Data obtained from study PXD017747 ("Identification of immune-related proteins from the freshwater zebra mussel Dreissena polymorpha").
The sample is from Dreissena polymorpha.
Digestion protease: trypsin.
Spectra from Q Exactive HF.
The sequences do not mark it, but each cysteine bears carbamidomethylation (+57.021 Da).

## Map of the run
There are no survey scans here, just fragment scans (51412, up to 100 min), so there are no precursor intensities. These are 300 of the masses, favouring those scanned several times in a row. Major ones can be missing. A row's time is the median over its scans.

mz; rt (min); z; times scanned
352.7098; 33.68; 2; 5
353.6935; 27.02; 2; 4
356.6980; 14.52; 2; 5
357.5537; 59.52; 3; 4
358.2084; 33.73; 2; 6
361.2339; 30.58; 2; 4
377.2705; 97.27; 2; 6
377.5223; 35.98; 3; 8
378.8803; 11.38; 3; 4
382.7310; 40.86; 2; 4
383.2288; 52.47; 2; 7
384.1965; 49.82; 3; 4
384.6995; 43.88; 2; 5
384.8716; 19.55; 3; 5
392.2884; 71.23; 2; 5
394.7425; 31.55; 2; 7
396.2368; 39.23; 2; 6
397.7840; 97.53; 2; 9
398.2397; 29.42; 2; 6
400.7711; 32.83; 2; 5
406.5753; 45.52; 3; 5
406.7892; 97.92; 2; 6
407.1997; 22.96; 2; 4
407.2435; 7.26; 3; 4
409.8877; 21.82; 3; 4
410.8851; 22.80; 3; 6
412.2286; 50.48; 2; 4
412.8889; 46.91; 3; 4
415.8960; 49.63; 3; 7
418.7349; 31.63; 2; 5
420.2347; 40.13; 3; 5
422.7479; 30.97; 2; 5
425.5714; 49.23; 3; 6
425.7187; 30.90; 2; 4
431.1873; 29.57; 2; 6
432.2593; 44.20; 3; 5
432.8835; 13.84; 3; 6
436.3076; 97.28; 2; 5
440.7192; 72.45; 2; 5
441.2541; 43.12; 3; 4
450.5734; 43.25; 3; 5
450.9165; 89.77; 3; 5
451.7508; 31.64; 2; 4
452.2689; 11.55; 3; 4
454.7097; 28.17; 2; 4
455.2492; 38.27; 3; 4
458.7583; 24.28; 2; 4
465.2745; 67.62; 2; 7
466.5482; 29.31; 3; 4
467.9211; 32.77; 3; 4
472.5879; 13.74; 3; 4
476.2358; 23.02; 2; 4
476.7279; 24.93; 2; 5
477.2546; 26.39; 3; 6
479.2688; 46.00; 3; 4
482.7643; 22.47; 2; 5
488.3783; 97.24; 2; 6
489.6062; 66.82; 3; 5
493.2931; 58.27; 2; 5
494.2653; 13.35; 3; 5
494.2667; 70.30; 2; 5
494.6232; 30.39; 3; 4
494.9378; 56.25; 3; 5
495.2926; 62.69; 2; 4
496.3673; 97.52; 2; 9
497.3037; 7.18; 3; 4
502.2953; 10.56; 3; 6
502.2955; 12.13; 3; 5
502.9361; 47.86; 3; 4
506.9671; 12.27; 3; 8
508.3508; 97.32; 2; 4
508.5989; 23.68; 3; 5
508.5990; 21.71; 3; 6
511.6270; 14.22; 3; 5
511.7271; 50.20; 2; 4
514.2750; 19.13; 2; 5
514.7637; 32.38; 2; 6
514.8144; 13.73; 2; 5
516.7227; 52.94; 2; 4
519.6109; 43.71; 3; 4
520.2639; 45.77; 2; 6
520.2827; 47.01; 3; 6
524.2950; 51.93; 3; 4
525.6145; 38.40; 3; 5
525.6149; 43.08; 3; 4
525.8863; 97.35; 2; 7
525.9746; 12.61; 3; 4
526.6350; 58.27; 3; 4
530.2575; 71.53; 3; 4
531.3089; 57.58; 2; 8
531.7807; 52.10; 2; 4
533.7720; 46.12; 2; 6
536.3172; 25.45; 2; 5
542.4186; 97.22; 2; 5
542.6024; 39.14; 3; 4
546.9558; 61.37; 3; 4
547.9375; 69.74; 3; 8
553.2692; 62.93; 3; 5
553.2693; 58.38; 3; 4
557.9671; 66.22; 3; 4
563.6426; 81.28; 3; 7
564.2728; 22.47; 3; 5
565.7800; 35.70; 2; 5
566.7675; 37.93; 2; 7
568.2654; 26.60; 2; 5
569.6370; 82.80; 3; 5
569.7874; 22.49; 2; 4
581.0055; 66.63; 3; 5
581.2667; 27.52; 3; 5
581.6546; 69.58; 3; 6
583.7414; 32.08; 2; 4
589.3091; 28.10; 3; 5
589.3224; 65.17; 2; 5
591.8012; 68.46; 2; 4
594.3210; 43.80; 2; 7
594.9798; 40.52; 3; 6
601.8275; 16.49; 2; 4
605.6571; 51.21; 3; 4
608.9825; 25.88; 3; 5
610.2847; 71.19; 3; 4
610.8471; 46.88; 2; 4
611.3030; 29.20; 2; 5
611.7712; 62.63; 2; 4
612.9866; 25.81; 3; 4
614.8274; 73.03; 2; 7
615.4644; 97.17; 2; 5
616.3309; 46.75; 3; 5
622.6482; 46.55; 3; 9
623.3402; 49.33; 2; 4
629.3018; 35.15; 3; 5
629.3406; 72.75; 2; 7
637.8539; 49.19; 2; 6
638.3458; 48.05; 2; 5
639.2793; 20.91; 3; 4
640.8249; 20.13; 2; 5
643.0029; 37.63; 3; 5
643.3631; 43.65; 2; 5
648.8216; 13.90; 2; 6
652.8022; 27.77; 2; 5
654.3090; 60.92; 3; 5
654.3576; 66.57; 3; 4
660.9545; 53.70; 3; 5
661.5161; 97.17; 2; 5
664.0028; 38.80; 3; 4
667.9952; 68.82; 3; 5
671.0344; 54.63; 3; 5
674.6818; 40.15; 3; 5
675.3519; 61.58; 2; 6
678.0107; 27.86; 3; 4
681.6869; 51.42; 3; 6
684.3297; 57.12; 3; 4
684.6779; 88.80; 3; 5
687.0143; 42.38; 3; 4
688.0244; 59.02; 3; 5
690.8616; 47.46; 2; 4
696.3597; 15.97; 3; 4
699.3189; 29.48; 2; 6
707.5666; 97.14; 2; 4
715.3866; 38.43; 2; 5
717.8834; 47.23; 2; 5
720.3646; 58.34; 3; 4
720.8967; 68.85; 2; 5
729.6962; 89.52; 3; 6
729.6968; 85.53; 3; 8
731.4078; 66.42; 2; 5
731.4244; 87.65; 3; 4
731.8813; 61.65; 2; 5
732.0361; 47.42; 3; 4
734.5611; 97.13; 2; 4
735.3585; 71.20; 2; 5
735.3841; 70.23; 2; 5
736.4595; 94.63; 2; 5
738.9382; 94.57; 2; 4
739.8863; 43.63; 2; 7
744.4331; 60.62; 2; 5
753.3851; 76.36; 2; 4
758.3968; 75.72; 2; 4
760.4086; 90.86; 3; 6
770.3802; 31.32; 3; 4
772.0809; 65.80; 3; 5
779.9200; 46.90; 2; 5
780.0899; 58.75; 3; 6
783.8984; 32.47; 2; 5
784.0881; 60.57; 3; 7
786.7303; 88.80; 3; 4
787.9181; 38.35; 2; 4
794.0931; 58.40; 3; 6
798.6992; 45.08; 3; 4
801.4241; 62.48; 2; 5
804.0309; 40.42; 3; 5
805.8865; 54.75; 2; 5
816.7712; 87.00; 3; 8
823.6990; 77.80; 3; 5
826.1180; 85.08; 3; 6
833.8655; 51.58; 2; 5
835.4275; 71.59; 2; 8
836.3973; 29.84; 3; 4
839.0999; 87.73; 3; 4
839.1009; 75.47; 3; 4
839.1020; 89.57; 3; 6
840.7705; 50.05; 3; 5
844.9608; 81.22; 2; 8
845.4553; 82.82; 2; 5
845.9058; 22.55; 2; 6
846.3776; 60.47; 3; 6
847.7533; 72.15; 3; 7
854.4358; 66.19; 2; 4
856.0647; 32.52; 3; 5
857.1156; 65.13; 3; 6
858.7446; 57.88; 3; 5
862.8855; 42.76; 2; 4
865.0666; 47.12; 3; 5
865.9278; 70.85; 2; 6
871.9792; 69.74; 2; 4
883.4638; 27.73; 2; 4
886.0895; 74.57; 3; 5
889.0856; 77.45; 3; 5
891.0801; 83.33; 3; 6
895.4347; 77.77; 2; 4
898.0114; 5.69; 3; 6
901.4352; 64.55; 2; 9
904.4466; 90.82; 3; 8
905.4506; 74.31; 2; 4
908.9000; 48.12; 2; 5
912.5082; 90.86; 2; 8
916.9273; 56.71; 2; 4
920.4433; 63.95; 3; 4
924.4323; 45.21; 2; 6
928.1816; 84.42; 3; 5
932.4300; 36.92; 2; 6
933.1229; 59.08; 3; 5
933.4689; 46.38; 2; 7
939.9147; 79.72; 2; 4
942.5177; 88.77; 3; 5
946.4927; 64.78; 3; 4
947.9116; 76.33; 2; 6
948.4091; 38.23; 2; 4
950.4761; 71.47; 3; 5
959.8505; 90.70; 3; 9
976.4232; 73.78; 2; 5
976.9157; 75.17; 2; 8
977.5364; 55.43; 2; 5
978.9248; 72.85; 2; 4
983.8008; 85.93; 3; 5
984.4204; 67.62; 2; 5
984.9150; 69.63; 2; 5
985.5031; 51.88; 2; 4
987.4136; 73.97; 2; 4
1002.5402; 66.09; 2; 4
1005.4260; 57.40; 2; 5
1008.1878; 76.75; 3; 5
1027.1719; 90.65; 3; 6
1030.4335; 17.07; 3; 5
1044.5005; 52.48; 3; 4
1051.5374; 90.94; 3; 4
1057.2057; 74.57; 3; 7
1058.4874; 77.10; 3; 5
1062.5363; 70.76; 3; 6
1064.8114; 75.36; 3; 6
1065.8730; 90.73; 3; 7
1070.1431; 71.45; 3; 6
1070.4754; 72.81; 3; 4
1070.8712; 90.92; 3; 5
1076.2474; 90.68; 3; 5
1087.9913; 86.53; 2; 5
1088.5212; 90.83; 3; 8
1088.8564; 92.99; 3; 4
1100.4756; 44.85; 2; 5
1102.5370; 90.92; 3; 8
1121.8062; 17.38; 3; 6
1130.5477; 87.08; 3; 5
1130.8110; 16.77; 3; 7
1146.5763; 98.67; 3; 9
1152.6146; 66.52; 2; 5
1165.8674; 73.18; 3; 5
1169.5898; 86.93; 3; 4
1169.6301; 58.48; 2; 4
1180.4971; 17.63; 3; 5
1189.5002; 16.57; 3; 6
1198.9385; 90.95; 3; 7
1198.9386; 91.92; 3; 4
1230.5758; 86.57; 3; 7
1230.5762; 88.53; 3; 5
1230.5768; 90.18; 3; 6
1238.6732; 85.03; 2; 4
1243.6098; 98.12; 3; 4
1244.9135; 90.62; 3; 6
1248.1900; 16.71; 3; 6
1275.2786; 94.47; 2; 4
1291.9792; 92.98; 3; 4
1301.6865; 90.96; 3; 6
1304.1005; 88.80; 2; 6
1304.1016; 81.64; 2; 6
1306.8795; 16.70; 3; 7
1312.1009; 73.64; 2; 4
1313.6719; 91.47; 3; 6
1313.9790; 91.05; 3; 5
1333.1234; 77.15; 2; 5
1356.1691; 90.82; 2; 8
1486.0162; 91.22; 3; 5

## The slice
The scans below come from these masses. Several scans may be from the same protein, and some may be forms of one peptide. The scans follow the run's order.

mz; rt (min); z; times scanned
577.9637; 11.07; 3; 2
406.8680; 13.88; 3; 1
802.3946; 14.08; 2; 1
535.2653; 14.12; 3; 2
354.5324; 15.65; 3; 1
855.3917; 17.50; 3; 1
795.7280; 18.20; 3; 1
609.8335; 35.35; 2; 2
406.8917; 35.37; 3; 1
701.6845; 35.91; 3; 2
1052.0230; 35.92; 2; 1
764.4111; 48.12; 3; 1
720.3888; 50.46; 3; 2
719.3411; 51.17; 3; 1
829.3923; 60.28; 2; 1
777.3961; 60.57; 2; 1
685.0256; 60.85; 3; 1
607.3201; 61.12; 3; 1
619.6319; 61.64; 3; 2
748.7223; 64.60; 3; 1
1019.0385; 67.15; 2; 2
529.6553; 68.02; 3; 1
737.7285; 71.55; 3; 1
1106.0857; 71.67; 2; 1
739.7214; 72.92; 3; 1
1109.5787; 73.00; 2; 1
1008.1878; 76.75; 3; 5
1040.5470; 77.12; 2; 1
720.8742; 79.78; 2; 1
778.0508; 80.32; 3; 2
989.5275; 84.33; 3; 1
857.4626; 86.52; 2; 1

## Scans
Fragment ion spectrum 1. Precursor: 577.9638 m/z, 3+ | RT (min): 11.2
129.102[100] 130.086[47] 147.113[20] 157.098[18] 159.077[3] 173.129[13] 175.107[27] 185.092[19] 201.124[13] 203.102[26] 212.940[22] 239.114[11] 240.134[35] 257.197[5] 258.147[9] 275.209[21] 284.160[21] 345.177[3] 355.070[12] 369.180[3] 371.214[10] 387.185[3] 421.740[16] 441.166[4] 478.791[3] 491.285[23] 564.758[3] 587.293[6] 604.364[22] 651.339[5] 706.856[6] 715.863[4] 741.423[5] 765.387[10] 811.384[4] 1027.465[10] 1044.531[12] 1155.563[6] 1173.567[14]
Fragment annotation:
129.102,y1-H2O
130.086,y1-NH3
147.113,y1
173.129,int TV-CO
175.107,a2
185.092,b2-H2O
201.124,int TV
203.102,b2
239.114,int TH
240.134,int EK-H2O
257.197,y2-H2O
258.147,int EK
275.209,y2
284.160,b3-H2O
345.177,int KES
369.180,int EKE-H2O
371.214,y6++
387.185,int EKE
421.740,y7++
491.285,y4
564.758,b10++
587.293,y10++
604.364,y5
651.339,y11++
706.856,y12-H2O++
715.863,y12++
741.423,y6
765.387,y13++
1044.531,y9
1155.563,y10-H2O
1173.567,y10
Putative IDs:
- TTVEKESDTHISEKK (0.99)

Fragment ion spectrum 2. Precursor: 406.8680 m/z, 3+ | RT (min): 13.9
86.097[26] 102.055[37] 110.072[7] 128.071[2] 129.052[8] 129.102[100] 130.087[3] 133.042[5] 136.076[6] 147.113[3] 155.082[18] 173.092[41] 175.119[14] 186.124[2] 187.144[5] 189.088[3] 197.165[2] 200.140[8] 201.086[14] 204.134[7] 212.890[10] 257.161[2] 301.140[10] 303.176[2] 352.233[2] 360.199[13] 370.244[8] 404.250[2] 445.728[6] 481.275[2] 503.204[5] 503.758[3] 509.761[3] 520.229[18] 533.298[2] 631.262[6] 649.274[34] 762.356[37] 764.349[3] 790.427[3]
Fragment annotation:
86.097,L/I immonium
102.055,E immonium
133.042,C(cam) immonium
173.092,a2
175.119,y1
200.140,int AK
201.086,b2
257.161,int GAK
303.176,y3
360.199,y4
370.244,int GAKL
445.728,y8++
503.204,y5-NH3
509.761,y10++
520.229,y5
631.262,y6-H2O
649.274,y6
762.356,y7
Putative IDs:
- AEGAKLECGGAR (0.99)

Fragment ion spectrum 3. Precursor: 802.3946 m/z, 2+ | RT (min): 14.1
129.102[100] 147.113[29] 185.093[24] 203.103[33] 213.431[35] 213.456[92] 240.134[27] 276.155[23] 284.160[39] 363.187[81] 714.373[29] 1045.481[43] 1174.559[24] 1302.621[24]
Relative to scan 1, this peptide measures about 128.09 Da lighter. Recurring here: that scan's b2 and y1. Shifted by that mass: that scan's y4 to 363.187 (y3 here), y10 to 1045.481 (y9 here).
Fragment annotation:
129.102,y1-H2O
147.113,y1
185.093,b2-H2O
203.103,b2
276.155,y2
284.160,b3-H2O
363.187,y3
714.373,y6
1045.481,y9
1302.621,y11
Putative IDs:
- TTVEKESDTHISEK (0.99)

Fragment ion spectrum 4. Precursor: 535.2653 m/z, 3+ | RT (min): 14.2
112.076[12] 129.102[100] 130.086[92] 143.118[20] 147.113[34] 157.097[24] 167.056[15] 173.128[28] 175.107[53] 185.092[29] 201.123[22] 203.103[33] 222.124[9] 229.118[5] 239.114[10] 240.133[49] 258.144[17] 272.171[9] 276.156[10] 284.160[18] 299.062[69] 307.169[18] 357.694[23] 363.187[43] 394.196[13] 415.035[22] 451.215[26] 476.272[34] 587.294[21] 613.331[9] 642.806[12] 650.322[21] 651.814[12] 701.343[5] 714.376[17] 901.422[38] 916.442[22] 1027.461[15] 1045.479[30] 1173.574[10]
Same neutral mass as scan 3, at another charge and at about the same time. The peaks in common include that scan's b2, y1, y2, y3, y6 and y9.
Fragment annotation:
129.102,y1-H2O
130.086,y1-NH3
147.113,y1
173.128,int TV-CO
175.107,a2
185.092,b2-H2O
201.123,int TV
203.103,b2
229.118,int VE
239.114,int TH
258.144,y2-H2O
276.156,y2
284.160,b3-H2O
307.169,y5++
357.694,y6++
363.187,y3
476.272,y4
587.294,y10++
613.331,y5
642.806,y11-H2O++
651.814,y11++
701.343,y12++
714.376,y6
916.442,y8
1027.461,y9-H2O
1045.479,y9
1173.574,y10
Putative IDs:
- TTVEKESDTHISEK (0.99)

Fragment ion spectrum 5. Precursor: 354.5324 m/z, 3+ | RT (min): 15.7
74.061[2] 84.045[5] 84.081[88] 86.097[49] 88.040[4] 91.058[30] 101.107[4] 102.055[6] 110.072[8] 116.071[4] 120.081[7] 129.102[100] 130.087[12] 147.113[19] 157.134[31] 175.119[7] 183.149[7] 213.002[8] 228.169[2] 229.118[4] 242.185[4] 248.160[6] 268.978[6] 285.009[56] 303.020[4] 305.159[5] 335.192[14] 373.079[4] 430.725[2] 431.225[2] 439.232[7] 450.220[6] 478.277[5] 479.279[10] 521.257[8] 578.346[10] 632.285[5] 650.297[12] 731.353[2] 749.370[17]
Fragment annotation:
74.061,y1++
84.045,E-H2O immonium
84.081,K-NH3 immonium
86.097,L/I immonium
88.040,D immonium
101.107,K immonium
102.055,E immonium
116.071,y2-NH3++
129.102,y1-H2O
130.087,y1-NH3
147.113,y1
157.134,a2
248.160,y2
335.192,y3
430.725,y8-NH3++
431.225,y8-NH3++ isotope
439.232,y8++
450.220,y4
521.257,y5
632.285,y6-H2O
650.297,y6
731.353,y7-H2O
749.370,y7
Putative IDs:
- AIKVEADSTK (0.99)

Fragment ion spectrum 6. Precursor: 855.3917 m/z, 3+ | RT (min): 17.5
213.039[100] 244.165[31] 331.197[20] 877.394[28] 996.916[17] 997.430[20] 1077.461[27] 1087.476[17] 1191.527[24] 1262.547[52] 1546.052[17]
Fragment annotation:
244.165,y2
331.197,y3
877.394,y8
996.916,y19++
1077.461,y10
1087.476,b10
1191.527,y11
1262.547,y12
Putative IDs:
- KVENTAAEEDSKANAENTESDSPK (0.90)

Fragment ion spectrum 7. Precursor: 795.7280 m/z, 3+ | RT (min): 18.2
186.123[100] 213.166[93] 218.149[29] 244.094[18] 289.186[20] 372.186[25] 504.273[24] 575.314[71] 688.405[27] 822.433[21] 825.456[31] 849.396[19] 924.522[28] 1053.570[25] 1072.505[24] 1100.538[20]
Fragment annotation:
186.123,b2
218.149,y2
244.094,int EN
289.186,y3
372.186,b4
504.273,y5
575.314,y6
688.405,y7
825.456,y8
849.396,b16++
924.522,y9
1053.570,y10
1100.538,y21++
Putative IDs:
- GKADENETQSSGKEVHIATNAAK (0.90)

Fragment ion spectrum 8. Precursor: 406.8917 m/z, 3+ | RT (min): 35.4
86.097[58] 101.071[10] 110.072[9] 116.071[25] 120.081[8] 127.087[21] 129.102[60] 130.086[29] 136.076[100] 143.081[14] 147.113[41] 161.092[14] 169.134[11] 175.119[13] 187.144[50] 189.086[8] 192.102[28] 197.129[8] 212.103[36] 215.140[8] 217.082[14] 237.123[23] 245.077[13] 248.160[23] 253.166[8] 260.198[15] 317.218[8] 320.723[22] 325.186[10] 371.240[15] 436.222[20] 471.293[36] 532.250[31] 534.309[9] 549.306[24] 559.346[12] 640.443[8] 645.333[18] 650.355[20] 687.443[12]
Fragment annotation:
86.097,L/I immonium
129.102,y1-H2O
130.086,y1-NH3
147.113,y1
161.092,a2
189.086,b2
260.198,y2
317.218,y3
559.346,y5
687.443,y6
Putative IDs:
- STDEVKIEGLK (0.99)

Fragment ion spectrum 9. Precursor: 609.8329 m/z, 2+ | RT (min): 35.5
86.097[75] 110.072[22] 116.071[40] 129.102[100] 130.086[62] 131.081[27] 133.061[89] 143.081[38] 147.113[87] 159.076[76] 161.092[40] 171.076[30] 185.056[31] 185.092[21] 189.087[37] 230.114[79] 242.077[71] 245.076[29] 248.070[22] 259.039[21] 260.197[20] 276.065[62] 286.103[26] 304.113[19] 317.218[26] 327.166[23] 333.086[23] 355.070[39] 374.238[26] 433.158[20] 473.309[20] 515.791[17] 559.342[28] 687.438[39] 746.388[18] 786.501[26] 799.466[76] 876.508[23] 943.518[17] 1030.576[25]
Same neutral mass as scan 8, in a different charge state and at about the same time. Shared peaks include scan 8's b2, y1, y2, y3, y5 and y6.
Fragment annotation:
86.097,L/I immonium
129.102,y1-H2O
130.086,y1-NH3
147.113,y1
161.092,a2
171.076,b2-H2O
189.087,b2
260.197,y2
286.103,b3-H2O
304.113,b3
317.218,y3
433.158,b4
515.791,y9++
559.342,y5
687.438,y6
786.501,y7
1030.576,y9
Putative IDs:
- STDEVKIEGLK (0.99)

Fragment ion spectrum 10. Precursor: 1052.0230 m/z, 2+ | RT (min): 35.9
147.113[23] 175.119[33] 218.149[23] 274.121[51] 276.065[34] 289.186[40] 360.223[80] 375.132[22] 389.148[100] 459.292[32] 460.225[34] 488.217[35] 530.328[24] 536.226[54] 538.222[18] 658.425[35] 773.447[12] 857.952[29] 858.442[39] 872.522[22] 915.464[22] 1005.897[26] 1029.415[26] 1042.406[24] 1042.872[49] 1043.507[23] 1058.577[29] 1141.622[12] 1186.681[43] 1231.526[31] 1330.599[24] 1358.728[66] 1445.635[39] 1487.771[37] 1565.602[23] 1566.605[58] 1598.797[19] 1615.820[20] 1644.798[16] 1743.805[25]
Fragment annotation:
147.113,y1
218.149,y2
274.121,b2
276.065,int CD
289.186,y3
360.223,y4
375.132,int CDV
389.148,b3
459.292,y5
460.225,a4
488.217,b4
530.328,y6
658.425,y7
773.447,y8
857.952,y17++
872.522,y9
915.464,y18++
1043.507,precursor-NH3++
1058.577,y11
1186.681,y12
1231.526,b11
1330.599,b12
1358.728,y14
1487.771,y15
1598.797,y16-NH3
1615.820,y16
1743.805,b16
Putative IDs:
- ICDVQEGDKADVDKAVAAAK (0.99)

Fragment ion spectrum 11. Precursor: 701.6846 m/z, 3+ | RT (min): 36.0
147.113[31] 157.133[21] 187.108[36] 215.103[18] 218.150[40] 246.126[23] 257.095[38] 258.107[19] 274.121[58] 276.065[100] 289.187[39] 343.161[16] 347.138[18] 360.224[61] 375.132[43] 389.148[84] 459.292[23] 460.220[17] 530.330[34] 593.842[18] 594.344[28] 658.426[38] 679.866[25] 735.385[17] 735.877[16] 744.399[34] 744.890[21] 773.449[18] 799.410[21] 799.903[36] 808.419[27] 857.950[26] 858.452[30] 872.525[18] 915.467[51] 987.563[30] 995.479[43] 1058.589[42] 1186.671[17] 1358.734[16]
Same neutral mass as scan 10, at another charge and at about the same time. Recurring here: that scan's y7, y8, y9, y11, y12, y14, y17++ and y18++.
Fragment annotation:
147.113,y1
187.108,int DV-CO
215.103,int DV
218.150,y2
246.126,a2
258.107,int QE
274.121,b2
276.065,int CD
289.187,y3
343.161,int DVQ
360.224,y4
375.132,int CDV
389.148,b3
459.292,y5
530.330,y6
593.842,y12++
658.426,y7
679.866,y14++
735.385,y15-H2O++
735.877,y15-NH3++
744.399,y15++
773.449,y8
799.410,y16-H2O++
799.903,y16-NH3++
808.419,y16++
857.950,y17++
858.452,y17++ isotope
872.525,y9
915.467,y18++
995.479,y19++
1058.589,y11
1186.671,y12
1358.734,y14
Putative IDs:
- ICDVQEGDKADVDKAVAAAK (0.99)

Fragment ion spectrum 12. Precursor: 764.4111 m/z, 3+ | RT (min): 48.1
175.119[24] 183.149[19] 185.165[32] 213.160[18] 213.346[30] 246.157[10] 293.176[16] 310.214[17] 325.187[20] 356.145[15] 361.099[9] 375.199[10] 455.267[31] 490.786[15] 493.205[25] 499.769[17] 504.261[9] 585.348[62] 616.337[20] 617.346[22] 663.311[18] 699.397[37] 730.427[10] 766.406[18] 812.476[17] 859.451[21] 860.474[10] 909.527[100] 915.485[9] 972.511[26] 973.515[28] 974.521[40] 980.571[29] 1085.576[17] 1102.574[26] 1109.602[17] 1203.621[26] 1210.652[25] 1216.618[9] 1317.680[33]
Fragment annotation:
175.119,y1
246.157,y2
375.199,y3
699.397,y13-H2O++
730.427,y6
859.451,y7
974.521,y18++
Putative IDs:
- RSVSNPSFIGSLSVEKINEAR at M+1 (0.85)

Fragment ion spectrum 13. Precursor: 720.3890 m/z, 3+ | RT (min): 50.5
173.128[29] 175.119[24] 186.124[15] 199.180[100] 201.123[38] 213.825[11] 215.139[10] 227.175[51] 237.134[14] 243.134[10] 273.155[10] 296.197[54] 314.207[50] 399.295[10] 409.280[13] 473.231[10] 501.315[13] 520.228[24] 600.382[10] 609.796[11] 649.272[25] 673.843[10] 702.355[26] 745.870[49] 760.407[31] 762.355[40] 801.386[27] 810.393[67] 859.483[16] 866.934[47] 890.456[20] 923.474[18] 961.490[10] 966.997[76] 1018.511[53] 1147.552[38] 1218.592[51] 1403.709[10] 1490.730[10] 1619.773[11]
Against scan 2, the neutral mass is about 940.56 Da heavier. Recurring here: that scan's y1, y5, y6 and y7.
Fragment annotation:
173.128,int LS-CO
175.119,y1
186.124,int GK
199.180,a2
201.123,int LS
215.139,int IE-CO
227.175,b2
243.134,int IE
273.155,int SGK
296.197,b3-H2O
314.207,b3
409.280,b4-H2O
520.228,y5
609.796,y12++
649.272,y6
673.843,y13++
702.355,y14++
745.870,y15++
762.355,y7
801.386,y16-H2O++
810.393,y16++
866.934,y17++
890.456,y8
923.474,y18++
961.490,y9
966.997,y19++
1018.511,y10
1147.552,y11
1218.592,y12
1403.709,y14
1490.730,y15
1619.773,y16
Putative IDs:
- ILSLIESGKAEGAKLECGGAR (0.99)

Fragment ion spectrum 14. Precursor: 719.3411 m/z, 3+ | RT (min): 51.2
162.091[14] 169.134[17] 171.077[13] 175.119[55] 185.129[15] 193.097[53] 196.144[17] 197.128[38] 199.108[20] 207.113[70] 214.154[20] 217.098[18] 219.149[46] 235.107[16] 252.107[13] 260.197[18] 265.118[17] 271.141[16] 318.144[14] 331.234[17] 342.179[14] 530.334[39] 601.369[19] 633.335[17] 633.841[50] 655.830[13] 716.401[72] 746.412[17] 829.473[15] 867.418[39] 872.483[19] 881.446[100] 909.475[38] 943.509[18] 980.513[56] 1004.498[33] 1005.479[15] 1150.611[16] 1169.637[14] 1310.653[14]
Fragment annotation:
207.113,a2
217.098,b2-H2O
235.107,b2
260.197,y2
271.141,int AAQ
318.144,b3-H2O
331.234,y3
342.179,int AAQA
530.334,y5
601.369,y6
716.401,y7
829.473,y8
943.509,y9
Putative IDs:
- FSTSNSDRDMANLDAAQALK at M+1 (0.70)
- FSTSN[Deamidated]SDRDMANLDAAQALK (0.15)

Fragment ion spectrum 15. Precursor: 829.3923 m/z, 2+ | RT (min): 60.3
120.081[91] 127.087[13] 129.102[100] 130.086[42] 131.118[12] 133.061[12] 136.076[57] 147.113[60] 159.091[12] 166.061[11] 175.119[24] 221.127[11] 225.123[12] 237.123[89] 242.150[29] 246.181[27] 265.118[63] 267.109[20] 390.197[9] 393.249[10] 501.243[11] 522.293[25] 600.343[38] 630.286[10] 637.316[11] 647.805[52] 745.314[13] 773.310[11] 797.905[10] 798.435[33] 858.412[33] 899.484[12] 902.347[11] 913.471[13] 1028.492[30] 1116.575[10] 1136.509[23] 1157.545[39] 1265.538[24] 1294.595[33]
Fragment annotation:
120.081,F immonium
129.102,y1-H2O
130.086,y1-NH3
136.076,Y immonium
147.113,y1
237.123,a2
246.181,y2
265.118,b2
267.109,int HE
393.249,y3
501.243,b4
522.293,y4
630.286,b5
637.316,y5
647.805,y10++
745.314,b6
858.412,b7
913.471,y7
1028.492,y8
1136.509,b9
1157.545,y9
1265.538,b10
1294.595,y10
Putative IDs:
- TYVHEDIYDEFVK (0.99)

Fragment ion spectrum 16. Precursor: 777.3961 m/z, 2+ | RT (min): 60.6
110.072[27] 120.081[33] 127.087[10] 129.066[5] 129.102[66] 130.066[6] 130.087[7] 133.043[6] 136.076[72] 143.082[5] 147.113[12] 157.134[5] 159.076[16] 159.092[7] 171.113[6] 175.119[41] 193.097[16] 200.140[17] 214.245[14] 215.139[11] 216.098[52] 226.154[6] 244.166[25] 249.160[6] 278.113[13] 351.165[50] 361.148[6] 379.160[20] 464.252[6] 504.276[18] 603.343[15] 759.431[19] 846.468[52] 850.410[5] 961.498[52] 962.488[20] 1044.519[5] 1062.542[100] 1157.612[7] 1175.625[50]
Fragment annotation:
136.076,Y immonium
159.076,b2
175.119,y1
215.139,int LT
216.098,b3
278.113,int GGY
351.165,a4
361.148,b4-H2O
379.160,b4
504.276,y4
603.343,y5
759.431,y7
846.468,y8
961.498,y9
1044.519,y10-H2O
1062.542,y10
1157.612,y11-H2O
1175.625,y11
Putative IDs:
- TGGYLTDSGVVSLER (0.99)

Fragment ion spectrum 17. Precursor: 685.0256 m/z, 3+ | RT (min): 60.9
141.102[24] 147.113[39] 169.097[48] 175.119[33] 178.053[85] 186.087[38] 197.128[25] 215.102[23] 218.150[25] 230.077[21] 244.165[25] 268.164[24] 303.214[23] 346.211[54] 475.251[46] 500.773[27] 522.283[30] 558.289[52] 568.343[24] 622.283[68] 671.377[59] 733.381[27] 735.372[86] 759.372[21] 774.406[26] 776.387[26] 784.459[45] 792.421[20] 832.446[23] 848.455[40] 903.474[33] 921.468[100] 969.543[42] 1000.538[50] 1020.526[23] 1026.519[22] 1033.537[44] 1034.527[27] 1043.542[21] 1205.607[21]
Fragment annotation:
141.102,b3-H2O++
147.113,y1
186.087,int GQ
218.150,y2
346.211,y4
475.251,y5
558.289,y11-NH3++
622.283,y6
671.377,y7-CH4SO
735.372,y7
774.406,b8-H2O
784.459,y8-CH4SO
792.421,b8
848.455,y8
921.468,b9
969.543,y10-CH4SO
1020.526,b10
1033.537,y10
1205.607,b12
Putative IDs:
- KVAFTGSTEVGQLIM[Oxidation]EGAAK (0.99)

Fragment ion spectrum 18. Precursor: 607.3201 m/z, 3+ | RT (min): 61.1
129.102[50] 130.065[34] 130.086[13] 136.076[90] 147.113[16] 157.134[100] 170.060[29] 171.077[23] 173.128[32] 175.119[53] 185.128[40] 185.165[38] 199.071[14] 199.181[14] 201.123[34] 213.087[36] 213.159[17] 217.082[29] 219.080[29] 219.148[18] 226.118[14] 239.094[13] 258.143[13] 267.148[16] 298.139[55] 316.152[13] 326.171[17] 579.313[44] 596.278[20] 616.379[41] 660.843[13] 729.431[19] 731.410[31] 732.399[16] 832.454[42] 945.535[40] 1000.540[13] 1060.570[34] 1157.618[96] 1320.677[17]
Fragment annotation:
136.076,Y immonium
157.134,a2
173.128,int TV-CO
175.119,y1
185.128,b2
199.071,int DT-H2O
201.123,int TV
213.087,int PD
217.082,int DT
298.139,int DTV-H2O
316.152,int DTV
326.171,int PDL
579.313,y10++
616.379,y5
660.843,y11++
731.410,y6
832.454,y7
945.535,y8
1060.570,y9
1157.618,y10
1320.677,y11
Putative IDs:
- ALDTVYPDLTDAELKR (0.99)

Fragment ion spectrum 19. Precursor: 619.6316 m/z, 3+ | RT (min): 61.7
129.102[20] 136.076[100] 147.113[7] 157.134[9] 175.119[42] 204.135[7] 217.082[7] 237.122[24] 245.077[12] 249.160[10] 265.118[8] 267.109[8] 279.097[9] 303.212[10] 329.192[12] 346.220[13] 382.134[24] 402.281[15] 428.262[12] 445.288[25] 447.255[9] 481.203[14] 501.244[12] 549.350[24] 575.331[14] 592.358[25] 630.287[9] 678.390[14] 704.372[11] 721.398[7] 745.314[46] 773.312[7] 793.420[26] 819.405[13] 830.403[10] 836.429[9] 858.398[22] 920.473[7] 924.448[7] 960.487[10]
Against scan 15, the neutral mass is about 199.10 Da heavier. Recurring here: that scan's b2, b4, b5, b6 and b7. Shifted by that mass: scan 15's y1 to 346.220 (y2 here), y2 to 445.288 (y3 here), y3 to 592.358 (y4 here), y4 to 721.398 (y5 here), y5 to 836.429 (y6 here).
Fragment annotation:
136.076,Y immonium
175.119,y1
217.082,int ED-CO
237.122,a2
245.077,int ED
265.118,b2
267.109,int HE
279.097,int YD
329.192,y2-NH3
346.220,y2
382.134,int HED
428.262,y3-NH3
445.288,y3
481.203,int VHED
501.244,b4
575.331,y4-NH3
592.358,y4
630.287,b5
704.372,y5-NH3
721.398,y5
745.314,b6
819.405,y6-NH3
830.403,a7
836.429,y6
858.398,b7
Putative IDs:
- TYVHEDIYDEFVK[Carbamyl]R (0.90)

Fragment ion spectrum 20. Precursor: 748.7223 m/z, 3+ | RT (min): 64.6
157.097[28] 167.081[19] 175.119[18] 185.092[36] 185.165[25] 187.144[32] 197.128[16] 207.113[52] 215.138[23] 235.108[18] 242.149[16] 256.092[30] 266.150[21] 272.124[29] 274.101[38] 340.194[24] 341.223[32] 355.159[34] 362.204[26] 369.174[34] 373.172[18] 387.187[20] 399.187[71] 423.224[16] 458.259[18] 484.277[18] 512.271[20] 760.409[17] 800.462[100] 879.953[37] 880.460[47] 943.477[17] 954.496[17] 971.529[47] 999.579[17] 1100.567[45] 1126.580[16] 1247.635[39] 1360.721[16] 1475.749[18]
Fragment annotation:
157.097,b2
167.081,int PS-H2O
185.092,int PS
187.144,int TL-CO
197.128,int TL-H2O
215.138,int TL
256.092,int GDT-H2O
272.124,b3
274.101,int GDT
355.159,b4-H2O
362.204,y3
373.172,b4
387.187,int GDTL
399.187,int PSVD
512.271,int PSVDL
800.462,y8
879.953,y17++
880.460,y17++ isotope
954.496,y10-NH3
971.529,y10
1100.567,y11
1126.580,b11-H2O
1247.635,y12
1360.721,y13
1475.749,y14
Putative IDs:
- VGDTLPSVDLFEGNPGGKVNTK (0.99)

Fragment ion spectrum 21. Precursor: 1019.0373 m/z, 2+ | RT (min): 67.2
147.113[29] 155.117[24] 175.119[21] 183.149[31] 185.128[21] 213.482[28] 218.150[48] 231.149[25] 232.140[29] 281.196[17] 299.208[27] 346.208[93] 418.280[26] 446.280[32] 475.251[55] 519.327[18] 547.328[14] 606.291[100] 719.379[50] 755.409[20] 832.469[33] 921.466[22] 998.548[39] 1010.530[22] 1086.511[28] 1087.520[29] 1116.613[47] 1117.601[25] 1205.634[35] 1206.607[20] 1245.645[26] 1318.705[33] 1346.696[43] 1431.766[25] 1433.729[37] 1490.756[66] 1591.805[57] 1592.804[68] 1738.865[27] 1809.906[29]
Relative to scan 17, this peptide measures about 15.99 Da lighter. Recurring here: scan 17's b9, b12, y1, y2, y4 and y5. Moved by the same mass: that scan's y6 to 606.291, y7 to 719.379, y8 to 832.469.
Fragment annotation:
147.113,y1
218.150,y2
281.196,b3-H2O
299.208,b3
346.208,y4
418.280,a4
446.280,b4
475.251,y5
519.327,a5
547.328,b5
606.291,y6
719.379,y7
832.469,y8
921.466,b9
1010.530,precursor-NH3++
1116.613,y11
1205.634,b12
1245.645,y12
1318.705,b13
1346.696,y13
1431.766,b14
1433.729,y14
1490.756,y15
1591.805,y16
1592.804,y16 isotope
1738.865,y17
1809.906,y18
Putative IDs:
- KVAFTGSTEVGQLIMEGAAK (0.99)

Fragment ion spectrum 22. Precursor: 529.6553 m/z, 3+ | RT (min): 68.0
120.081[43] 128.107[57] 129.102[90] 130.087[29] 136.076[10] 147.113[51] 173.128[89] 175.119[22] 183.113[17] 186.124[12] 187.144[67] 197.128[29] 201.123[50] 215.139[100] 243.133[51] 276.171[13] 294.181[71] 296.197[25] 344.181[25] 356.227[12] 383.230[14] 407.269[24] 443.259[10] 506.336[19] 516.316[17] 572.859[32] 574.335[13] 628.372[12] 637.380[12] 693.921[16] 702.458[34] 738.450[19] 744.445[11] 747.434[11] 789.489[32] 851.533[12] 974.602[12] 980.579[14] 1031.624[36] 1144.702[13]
Fragment annotation:
120.081,F immonium
129.102,y1-H2O
130.087,y1-NH3
147.113,y1
173.128,a2
183.113,b2-H2O
186.124,int GK
187.144,int TL-CO
197.128,int PV
201.123,b2
215.139,int TL
243.133,int LE
276.171,y2-H2O
294.181,y2
296.197,b3-H2O
344.181,int TLE
356.227,int LGGK
383.230,int SPVV
407.269,y3
506.336,y4
516.316,y10++
572.859,y11++
628.372,y12-H2O++
637.380,y12++
693.921,y13++
702.458,y6
744.445,y14++
789.489,y7
974.602,y9
1031.624,y10
1144.702,y11
Putative IDs:
- VTLELGGKSPVVIFK (0.99)

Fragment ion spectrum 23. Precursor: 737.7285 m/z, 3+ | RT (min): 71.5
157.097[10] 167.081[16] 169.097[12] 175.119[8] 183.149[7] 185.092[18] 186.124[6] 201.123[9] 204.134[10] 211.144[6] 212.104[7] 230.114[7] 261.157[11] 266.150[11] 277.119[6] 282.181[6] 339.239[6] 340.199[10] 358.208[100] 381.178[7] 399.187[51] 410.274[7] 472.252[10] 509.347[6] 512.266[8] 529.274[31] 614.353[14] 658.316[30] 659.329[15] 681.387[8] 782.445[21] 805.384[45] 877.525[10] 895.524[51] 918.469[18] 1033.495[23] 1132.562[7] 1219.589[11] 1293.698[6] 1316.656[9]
Fragment annotation:
157.097,int VG
167.081,int PS-H2O
169.097,b2
183.149,int PI-CO
185.092,int PS
186.124,y2-H2O
204.134,y2
211.144,int PI
212.104,int NP
261.157,y3
277.119,int FE
282.181,b3
339.239,int PIK
340.199,y4-H2O
358.208,y4
399.187,int PSVD
410.274,b4
472.252,y5
509.347,b5
529.274,y6
658.316,y7
681.387,b7
782.445,b8
805.384,y8
895.524,b9
918.469,y9
1033.495,y10
1132.562,y11
1219.589,y12
1293.698,b13
1316.656,y13
Putative IDs:
- APIKVGDTLPSVDLFEGNPGGK (0.99)

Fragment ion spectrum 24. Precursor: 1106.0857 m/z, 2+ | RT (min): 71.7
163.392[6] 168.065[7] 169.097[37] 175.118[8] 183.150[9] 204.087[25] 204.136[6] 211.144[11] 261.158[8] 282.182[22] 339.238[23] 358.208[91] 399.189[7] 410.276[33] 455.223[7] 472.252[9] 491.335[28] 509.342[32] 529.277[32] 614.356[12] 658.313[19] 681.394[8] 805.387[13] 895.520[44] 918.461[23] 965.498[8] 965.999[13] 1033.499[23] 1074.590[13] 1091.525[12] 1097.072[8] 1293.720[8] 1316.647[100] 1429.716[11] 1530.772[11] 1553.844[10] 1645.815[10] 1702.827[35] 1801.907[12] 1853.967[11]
The same neutral mass as scan 23, at another charge and at about the same time. Recurring here: that scan's y4, y5, y6, y7, y8, y9, y10 and y13.
Fragment annotation:
169.097,b2
183.150,int PI-CO
204.136,y2
211.144,int PI
261.158,y3
282.182,b3
339.238,int PIK
358.208,y4
399.189,int PSVD
410.276,b4
455.223,y5-NH3
472.252,y5
491.335,b5-H2O
509.342,b5
529.277,y6
658.313,y7
681.394,b7
805.387,y8
895.520,b9
918.461,y9
965.498,y19++
965.999,y19++ isotope
1033.499,y10
1097.072,precursor-H2O++
1293.720,b13
1316.647,y13
1429.716,y14
1530.772,y15
1553.844,b15
1645.815,y16
1702.827,y17
1801.907,y18
1853.967,b18
Putative IDs:
- APIKVGDTLPSVDLFEGNPGGK (0.99)

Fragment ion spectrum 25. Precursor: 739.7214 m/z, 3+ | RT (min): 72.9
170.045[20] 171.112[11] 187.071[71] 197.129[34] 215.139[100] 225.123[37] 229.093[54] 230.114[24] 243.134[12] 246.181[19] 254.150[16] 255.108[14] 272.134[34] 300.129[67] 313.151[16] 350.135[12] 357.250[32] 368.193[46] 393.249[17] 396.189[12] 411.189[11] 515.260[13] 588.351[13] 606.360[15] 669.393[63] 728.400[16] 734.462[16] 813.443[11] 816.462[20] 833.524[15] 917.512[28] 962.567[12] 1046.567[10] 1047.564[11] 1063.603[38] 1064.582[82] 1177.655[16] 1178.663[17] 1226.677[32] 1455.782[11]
Fragment annotation:
197.129,y3++
215.139,a2
225.123,b2-H2O
243.134,b2
246.181,y2
350.135,int GEY
393.249,y3
411.189,b4-H2O
606.360,y5
728.400,y12++
734.462,y6
813.443,y14++
833.524,y7
962.567,y8
1063.603,y9
1226.677,y10
1455.782,y12
Putative IDs:
- ELGEYGLTQYTEVKNVFVK (0.99)
Likely interfering peptide: GGNAIFTFPNTPIK [z=2] - b3 229.093, b4 300.129, y3 357.250, y6 669.393, y7 816.462, y8 917.512, y9 1064.582, y10 1177.655

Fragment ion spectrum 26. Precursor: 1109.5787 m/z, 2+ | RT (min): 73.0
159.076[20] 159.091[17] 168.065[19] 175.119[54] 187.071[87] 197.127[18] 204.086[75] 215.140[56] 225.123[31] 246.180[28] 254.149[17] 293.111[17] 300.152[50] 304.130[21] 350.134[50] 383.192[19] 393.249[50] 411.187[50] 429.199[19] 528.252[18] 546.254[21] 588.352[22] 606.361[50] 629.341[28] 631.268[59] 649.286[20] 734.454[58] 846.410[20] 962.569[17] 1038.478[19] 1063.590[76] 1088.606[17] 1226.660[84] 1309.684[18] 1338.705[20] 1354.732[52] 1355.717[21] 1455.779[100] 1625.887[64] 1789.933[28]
Fragment annotation:
159.076,int GE-CO
187.071,int GE
215.140,a2
225.123,b2-H2O
246.180,y2
293.111,int EY
300.152,b3
350.134,int GEY
393.249,y3
411.187,b4-H2O
429.199,b4
606.361,y5
631.268,b6-H2O
649.286,b6
734.454,y6
962.569,y8
1226.660,y10
1354.732,y11
1455.779,y12
1625.887,y14
Putative IDs:
- ELGEYGLTQYTEVKNVFVK at M+1 (0.99)

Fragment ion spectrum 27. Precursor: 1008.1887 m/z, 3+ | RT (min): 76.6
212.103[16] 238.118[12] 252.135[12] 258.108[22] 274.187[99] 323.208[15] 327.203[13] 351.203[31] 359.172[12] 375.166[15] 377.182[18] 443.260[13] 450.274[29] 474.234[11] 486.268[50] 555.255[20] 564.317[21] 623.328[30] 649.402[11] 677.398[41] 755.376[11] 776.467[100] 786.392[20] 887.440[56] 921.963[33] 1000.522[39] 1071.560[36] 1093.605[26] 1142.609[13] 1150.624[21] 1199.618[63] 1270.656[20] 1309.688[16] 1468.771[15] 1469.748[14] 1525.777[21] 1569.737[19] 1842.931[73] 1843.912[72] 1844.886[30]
Fragment annotation:
252.135,int PPG
258.108,b3
274.187,y2
327.203,int VNI
351.203,int PPGV
375.166,int PGYG
450.274,int PPGVV
486.268,y4
564.317,int PPGVVN
623.328,y5
755.376,b8
786.392,y6
887.440,y7
921.963,y18++
1000.522,y8
1071.560,y9
1142.609,y10
1199.618,y11
1270.656,y12
1309.688,y26++
1468.771,y14
1525.777,y15
1842.931,y18
Putative IDs:
- EAGFPPGVVNIVPGYGPTAGAAITYHPDVR (0.99)

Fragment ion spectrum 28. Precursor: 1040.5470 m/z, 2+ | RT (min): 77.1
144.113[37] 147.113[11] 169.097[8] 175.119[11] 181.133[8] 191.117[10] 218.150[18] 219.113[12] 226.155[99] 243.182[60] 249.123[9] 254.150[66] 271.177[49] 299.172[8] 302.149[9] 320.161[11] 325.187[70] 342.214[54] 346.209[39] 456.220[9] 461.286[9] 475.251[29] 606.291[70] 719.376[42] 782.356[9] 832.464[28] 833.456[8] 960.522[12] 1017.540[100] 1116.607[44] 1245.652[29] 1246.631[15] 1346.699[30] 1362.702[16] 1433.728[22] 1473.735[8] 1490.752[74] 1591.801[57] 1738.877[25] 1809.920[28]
Relative to scan 21, the neutral mass is about 43.02 Da heavier. The peaks in common include that scan's y11, y12, y13, y14, y15, y16, y17 and y18.
Fragment annotation:
144.113,a1
147.113,y1
191.117,int AF-CO
218.150,y2
219.113,int AF
243.182,a2
249.123,int FT
254.150,b2-NH3
271.177,b2
299.172,int GQL
302.149,int AFT-H2O
320.161,int AFT
325.187,b3-NH3
342.214,b3
346.209,y4
475.251,y5
606.291,y6
719.376,y7
832.464,y8
960.522,y9
1017.540,y10
1116.607,y11
1245.652,y12
1346.699,y13
1433.728,y14
1473.735,y15-NH3
1490.752,y15
1591.801,y16
1738.877,y17
1809.920,y18
Putative IDs:
- K[Carbamyl]VAFTGSTEVGQLIMEGAAK (0.80)
- [Carbamyl]-KVAFTGSTEVGQLIMEGAAK (0.10)

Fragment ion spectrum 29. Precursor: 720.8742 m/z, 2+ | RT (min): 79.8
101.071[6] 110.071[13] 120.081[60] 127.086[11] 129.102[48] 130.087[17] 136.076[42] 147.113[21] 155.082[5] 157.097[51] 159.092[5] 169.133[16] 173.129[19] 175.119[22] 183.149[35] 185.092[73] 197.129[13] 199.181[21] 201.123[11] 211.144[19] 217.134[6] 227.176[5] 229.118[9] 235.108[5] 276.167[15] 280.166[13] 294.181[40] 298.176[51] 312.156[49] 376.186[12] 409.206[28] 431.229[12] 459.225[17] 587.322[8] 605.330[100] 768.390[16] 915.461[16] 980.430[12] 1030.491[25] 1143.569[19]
Fragment annotation:
120.081,F immonium
129.102,y1-H2O
130.087,y1-NH3
136.076,Y immonium
147.113,y1
157.097,a2
169.133,int PV-CO
183.149,int PI-CO
185.092,b2
197.129,int PV
199.181,int II-CO
201.123,int ID-CO
211.144,int PI
227.176,int II
229.118,int ID
280.166,b3-H2O
294.181,y2
298.176,b3
312.156,int PVD
376.186,y6-NH3++
409.206,y3
459.225,int PVDF
587.322,y5-H2O
605.330,y5
768.390,y6
915.461,y7
1030.491,y8
1143.569,y9
Putative IDs:
- SPIIDFYPVDFK (0.99)

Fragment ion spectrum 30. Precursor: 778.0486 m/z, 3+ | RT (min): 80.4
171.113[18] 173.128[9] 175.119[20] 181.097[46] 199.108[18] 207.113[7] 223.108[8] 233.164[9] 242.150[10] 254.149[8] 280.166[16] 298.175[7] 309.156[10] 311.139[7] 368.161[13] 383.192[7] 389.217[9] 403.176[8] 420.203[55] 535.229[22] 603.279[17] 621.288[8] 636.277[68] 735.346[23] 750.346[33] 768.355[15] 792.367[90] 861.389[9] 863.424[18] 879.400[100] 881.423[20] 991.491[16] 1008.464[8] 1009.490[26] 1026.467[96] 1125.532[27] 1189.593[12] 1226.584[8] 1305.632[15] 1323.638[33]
Fragment annotation:
171.113,b2
175.119,y1
181.097,int PT-H2O
199.108,int PT
242.150,int IQ
254.149,b3-H2O
280.166,int PTV-H2O
298.175,int PTV
311.139,int YF
368.161,int GYF
383.192,b4-H2O
389.217,int FIQ
403.176,y3-NH3
420.203,y3
535.229,y4
603.279,b6-H2O
621.288,b6
636.277,y5
735.346,y6
750.346,b7-H2O
768.355,b7
792.367,y7
861.389,y8-H2O
863.424,b8-H2O
879.400,y8
991.491,b9-H2O
1008.464,y9-H2O
1009.490,b9
1026.467,y9
1125.532,y10
1189.593,b11-H2O
1226.584,y11
1305.632,y12-H2O
1323.638,y12
Putative IDs:
- LGTEGYFIQPTVFSGVTDNMR (0.99)

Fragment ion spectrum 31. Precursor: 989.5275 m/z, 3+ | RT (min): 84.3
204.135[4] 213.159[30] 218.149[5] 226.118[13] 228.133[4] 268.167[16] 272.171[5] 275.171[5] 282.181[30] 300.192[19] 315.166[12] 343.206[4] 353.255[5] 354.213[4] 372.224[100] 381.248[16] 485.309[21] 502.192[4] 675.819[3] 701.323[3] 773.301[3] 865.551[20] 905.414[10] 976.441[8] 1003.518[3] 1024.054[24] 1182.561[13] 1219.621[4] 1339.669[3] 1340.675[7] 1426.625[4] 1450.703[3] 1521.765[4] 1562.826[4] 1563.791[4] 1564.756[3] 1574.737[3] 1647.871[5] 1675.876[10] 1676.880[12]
Fragment annotation:
213.159,b2
218.149,y2
226.118,int PQ
228.133,int VQ
268.167,int PAV
275.171,y3
282.181,b3-H2O
300.192,b3
315.166,int SVQ
354.213,y4-H2O
372.224,y4
381.248,b4-H2O
485.309,y5
865.551,y9
1024.054,y18++
1219.621,y21++
Putative IDs:
- VISVQFEDPQYDRDFLFPAVILPGAK at M+2 (0.90)

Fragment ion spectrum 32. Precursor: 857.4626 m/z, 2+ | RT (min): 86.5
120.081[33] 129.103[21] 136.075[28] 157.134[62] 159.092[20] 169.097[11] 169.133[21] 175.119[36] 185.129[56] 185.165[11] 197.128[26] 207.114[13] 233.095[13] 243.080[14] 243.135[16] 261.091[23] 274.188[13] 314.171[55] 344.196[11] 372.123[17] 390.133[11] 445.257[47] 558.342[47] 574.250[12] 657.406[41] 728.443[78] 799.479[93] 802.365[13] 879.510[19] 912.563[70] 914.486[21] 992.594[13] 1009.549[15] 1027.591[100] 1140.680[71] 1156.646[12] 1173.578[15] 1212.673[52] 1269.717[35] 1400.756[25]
Fragment annotation:
157.134,a2
175.119,y1
185.129,b2
233.095,int EM-CO
243.080,int EM-H2O
243.135,int IE
261.091,int EM
274.188,y2
314.171,b3
372.123,int EME-H2O
390.133,int EME
445.257,y4
558.342,y5
574.250,b5
657.406,y6
728.443,y7
799.479,y8
802.365,b7
912.563,y9
1027.591,y10
1140.680,y11
1269.717,y12
1400.756,y13
Putative IDs:
- AIEMELDLAAVLGNVR (0.99)

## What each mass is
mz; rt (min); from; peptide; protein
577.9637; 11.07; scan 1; TTVEKESDTHISEKK; 5'-AMP-activated protein kinase subunit beta-1 (A0A9D4L4X5)
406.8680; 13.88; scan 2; AEGAKLECGGAR; Omega-crystallin (A0A9D4GGH5)
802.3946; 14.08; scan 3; TTVEKESDTHISEK; 5'-AMP-activated protein kinase subunit beta-1 (A0A9D4L4X5)
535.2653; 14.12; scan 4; TTVEKESDTHISEK; 5'-AMP-activated protein kinase subunit beta-1 (A0A9D4L4X5)
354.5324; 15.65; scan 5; AIKVEADSTK; Peroxiredoxin-5 (A0A9D4KR41)
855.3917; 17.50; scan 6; KVENTAAEEDSKANAENTESDSPK; 5'-AMP-activated protein kinase subunit beta-1 (A0A9D4L4X5)
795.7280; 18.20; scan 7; GKADENETQSSGKEVHIATNAAK; 5'-AMP-activated protein kinase subunit beta-1 (A0A9D4L4X5)
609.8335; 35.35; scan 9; STDEVKIEGLK; 5'-AMP-activated protein kinase subunit beta-1 (A0A9D4L4X5)
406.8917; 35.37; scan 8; STDEVKIEGLK; 5'-AMP-activated protein kinase subunit beta-1 (A0A9D4L4X5)
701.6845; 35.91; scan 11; ICDVQEGDKADVDKAVAAAK; Omega-crystallin (A0A9D4GGH5)
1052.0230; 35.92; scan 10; ICDVQEGDKADVDKAVAAAK; Omega-crystallin (A0A9D4GGH5)
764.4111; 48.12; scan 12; RSVSNPSFIGSLSVEKINEAR at M+1; -
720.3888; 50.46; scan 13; ILSLIESGKAEGAKLECGGAR; Omega-crystallin (A0A9D4GGH5)
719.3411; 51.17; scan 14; FSTSNSDRDMANLDAAQALK at M+1 (uncertain); CCHC-type domain-containing protein (A0A9D4R4S6)
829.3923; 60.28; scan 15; TYVHEDIYDEFVK; Omega-crystallin (A0A9D4GGH5)
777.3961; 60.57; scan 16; TGGYLTDSGVVSLER; CCHC-type domain-containing protein (A0A9D4R4S6)
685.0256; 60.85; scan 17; KVAFTGSTEVGQLIM[Oxidation]EGAAK; Omega-crystallin (A0A9D4GGH5)
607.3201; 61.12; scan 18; ALDTVYPDLTDAELKR; CCHC-type domain-containing protein (A0A9D4R4S6)
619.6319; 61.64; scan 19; TYVHEDIYDEFVK[Carbamyl]R; Omega-crystallin (A0A9D4GGH5)
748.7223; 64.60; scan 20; VGDTLPSVDLFEGNPGGKVNTK; Peroxiredoxin-5 (A0A9D4KR41)
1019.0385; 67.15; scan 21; KVAFTGSTEVGQLIMEGAAK; Omega-crystallin (A0A9D4GGH5)
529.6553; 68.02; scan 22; VTLELGGKSPVVIFK; Omega-crystallin (A0A9D4GGH5)
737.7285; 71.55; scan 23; APIKVGDTLPSVDLFEGNPGGK; Peroxiredoxin-5 (A0A9D4KR41)
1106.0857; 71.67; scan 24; APIKVGDTLPSVDLFEGNPGGK; Peroxiredoxin-5 (A0A9D4KR41)
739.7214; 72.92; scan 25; ELGEYGLTQYTEVKNVFVK; Omega-crystallin (A0A9D4GGH5)
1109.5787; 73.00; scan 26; ELGEYGLTQYTEVKNVFVK at M+1; Omega-crystallin (A0A9D4GGH5)
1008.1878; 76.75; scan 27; EAGFPPGVVNIVPGYGPTAGAAITYHPDVR; Omega-crystallin (A0A9D4GGH5)
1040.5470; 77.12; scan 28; K[Carbamyl]VAFTGSTEVGQLIMEGAAK (site uncertain); Omega-crystallin (A0A9D4GGH5)
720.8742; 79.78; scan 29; SPIIDFYPVDFK; CCHC-type domain-containing protein (A0A9D4R4S6)
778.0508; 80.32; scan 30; LGTEGYFIQPTVFSGVTDNMR; Omega-crystallin (A0A9D4GGH5)
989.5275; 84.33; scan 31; VISVQFEDPQYDRDFLFPAVILPGAK at M+2; CCHC-type domain-containing protein (A0A9D4R4S6)
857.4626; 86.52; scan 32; AIEMELDLAAVLGNVR; Peroxiredoxin-5 (A0A9D4KR41)

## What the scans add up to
- Scans 1, 3, 4, 6, 7, 8 and 9: 5 peptides of 5'-AMP-activated protein kinase subunit beta-1 (DPMN_093875, A0A9D4L4X5). These scans cover residues 59-82, 172-182, 221-235 and 309-331 of its 478 residues.
- Scans 2, 10, 11, 13, 15, 17, 19, 21, 22, 25, 26, 27, 28 and 30: 10 peptides of Omega-crystallin (DPMN_143512, A0A9D4GGH5). These scans cover residues 44-63, 206-255, 261-275, 304-317, 349-390 and 472-490 of its 495 residues.
- Scans 5, 20, 23, 24 and 32: 4 peptides of Peroxiredoxin-5 (DPMN_086553, A0A9D4KR41). These scans cover residues 32-57, 138-153 and 168-177 of its 190 residues.
- Scans 14, 16, 18, 29 and 31: 5 peptides of CCHC-type domain-containing protein (DPMN_097485, A0A9D4R4S6). These scans cover residues 374-388, 483-502, 646-657, 684-699 and 775-800 of its 865 residues.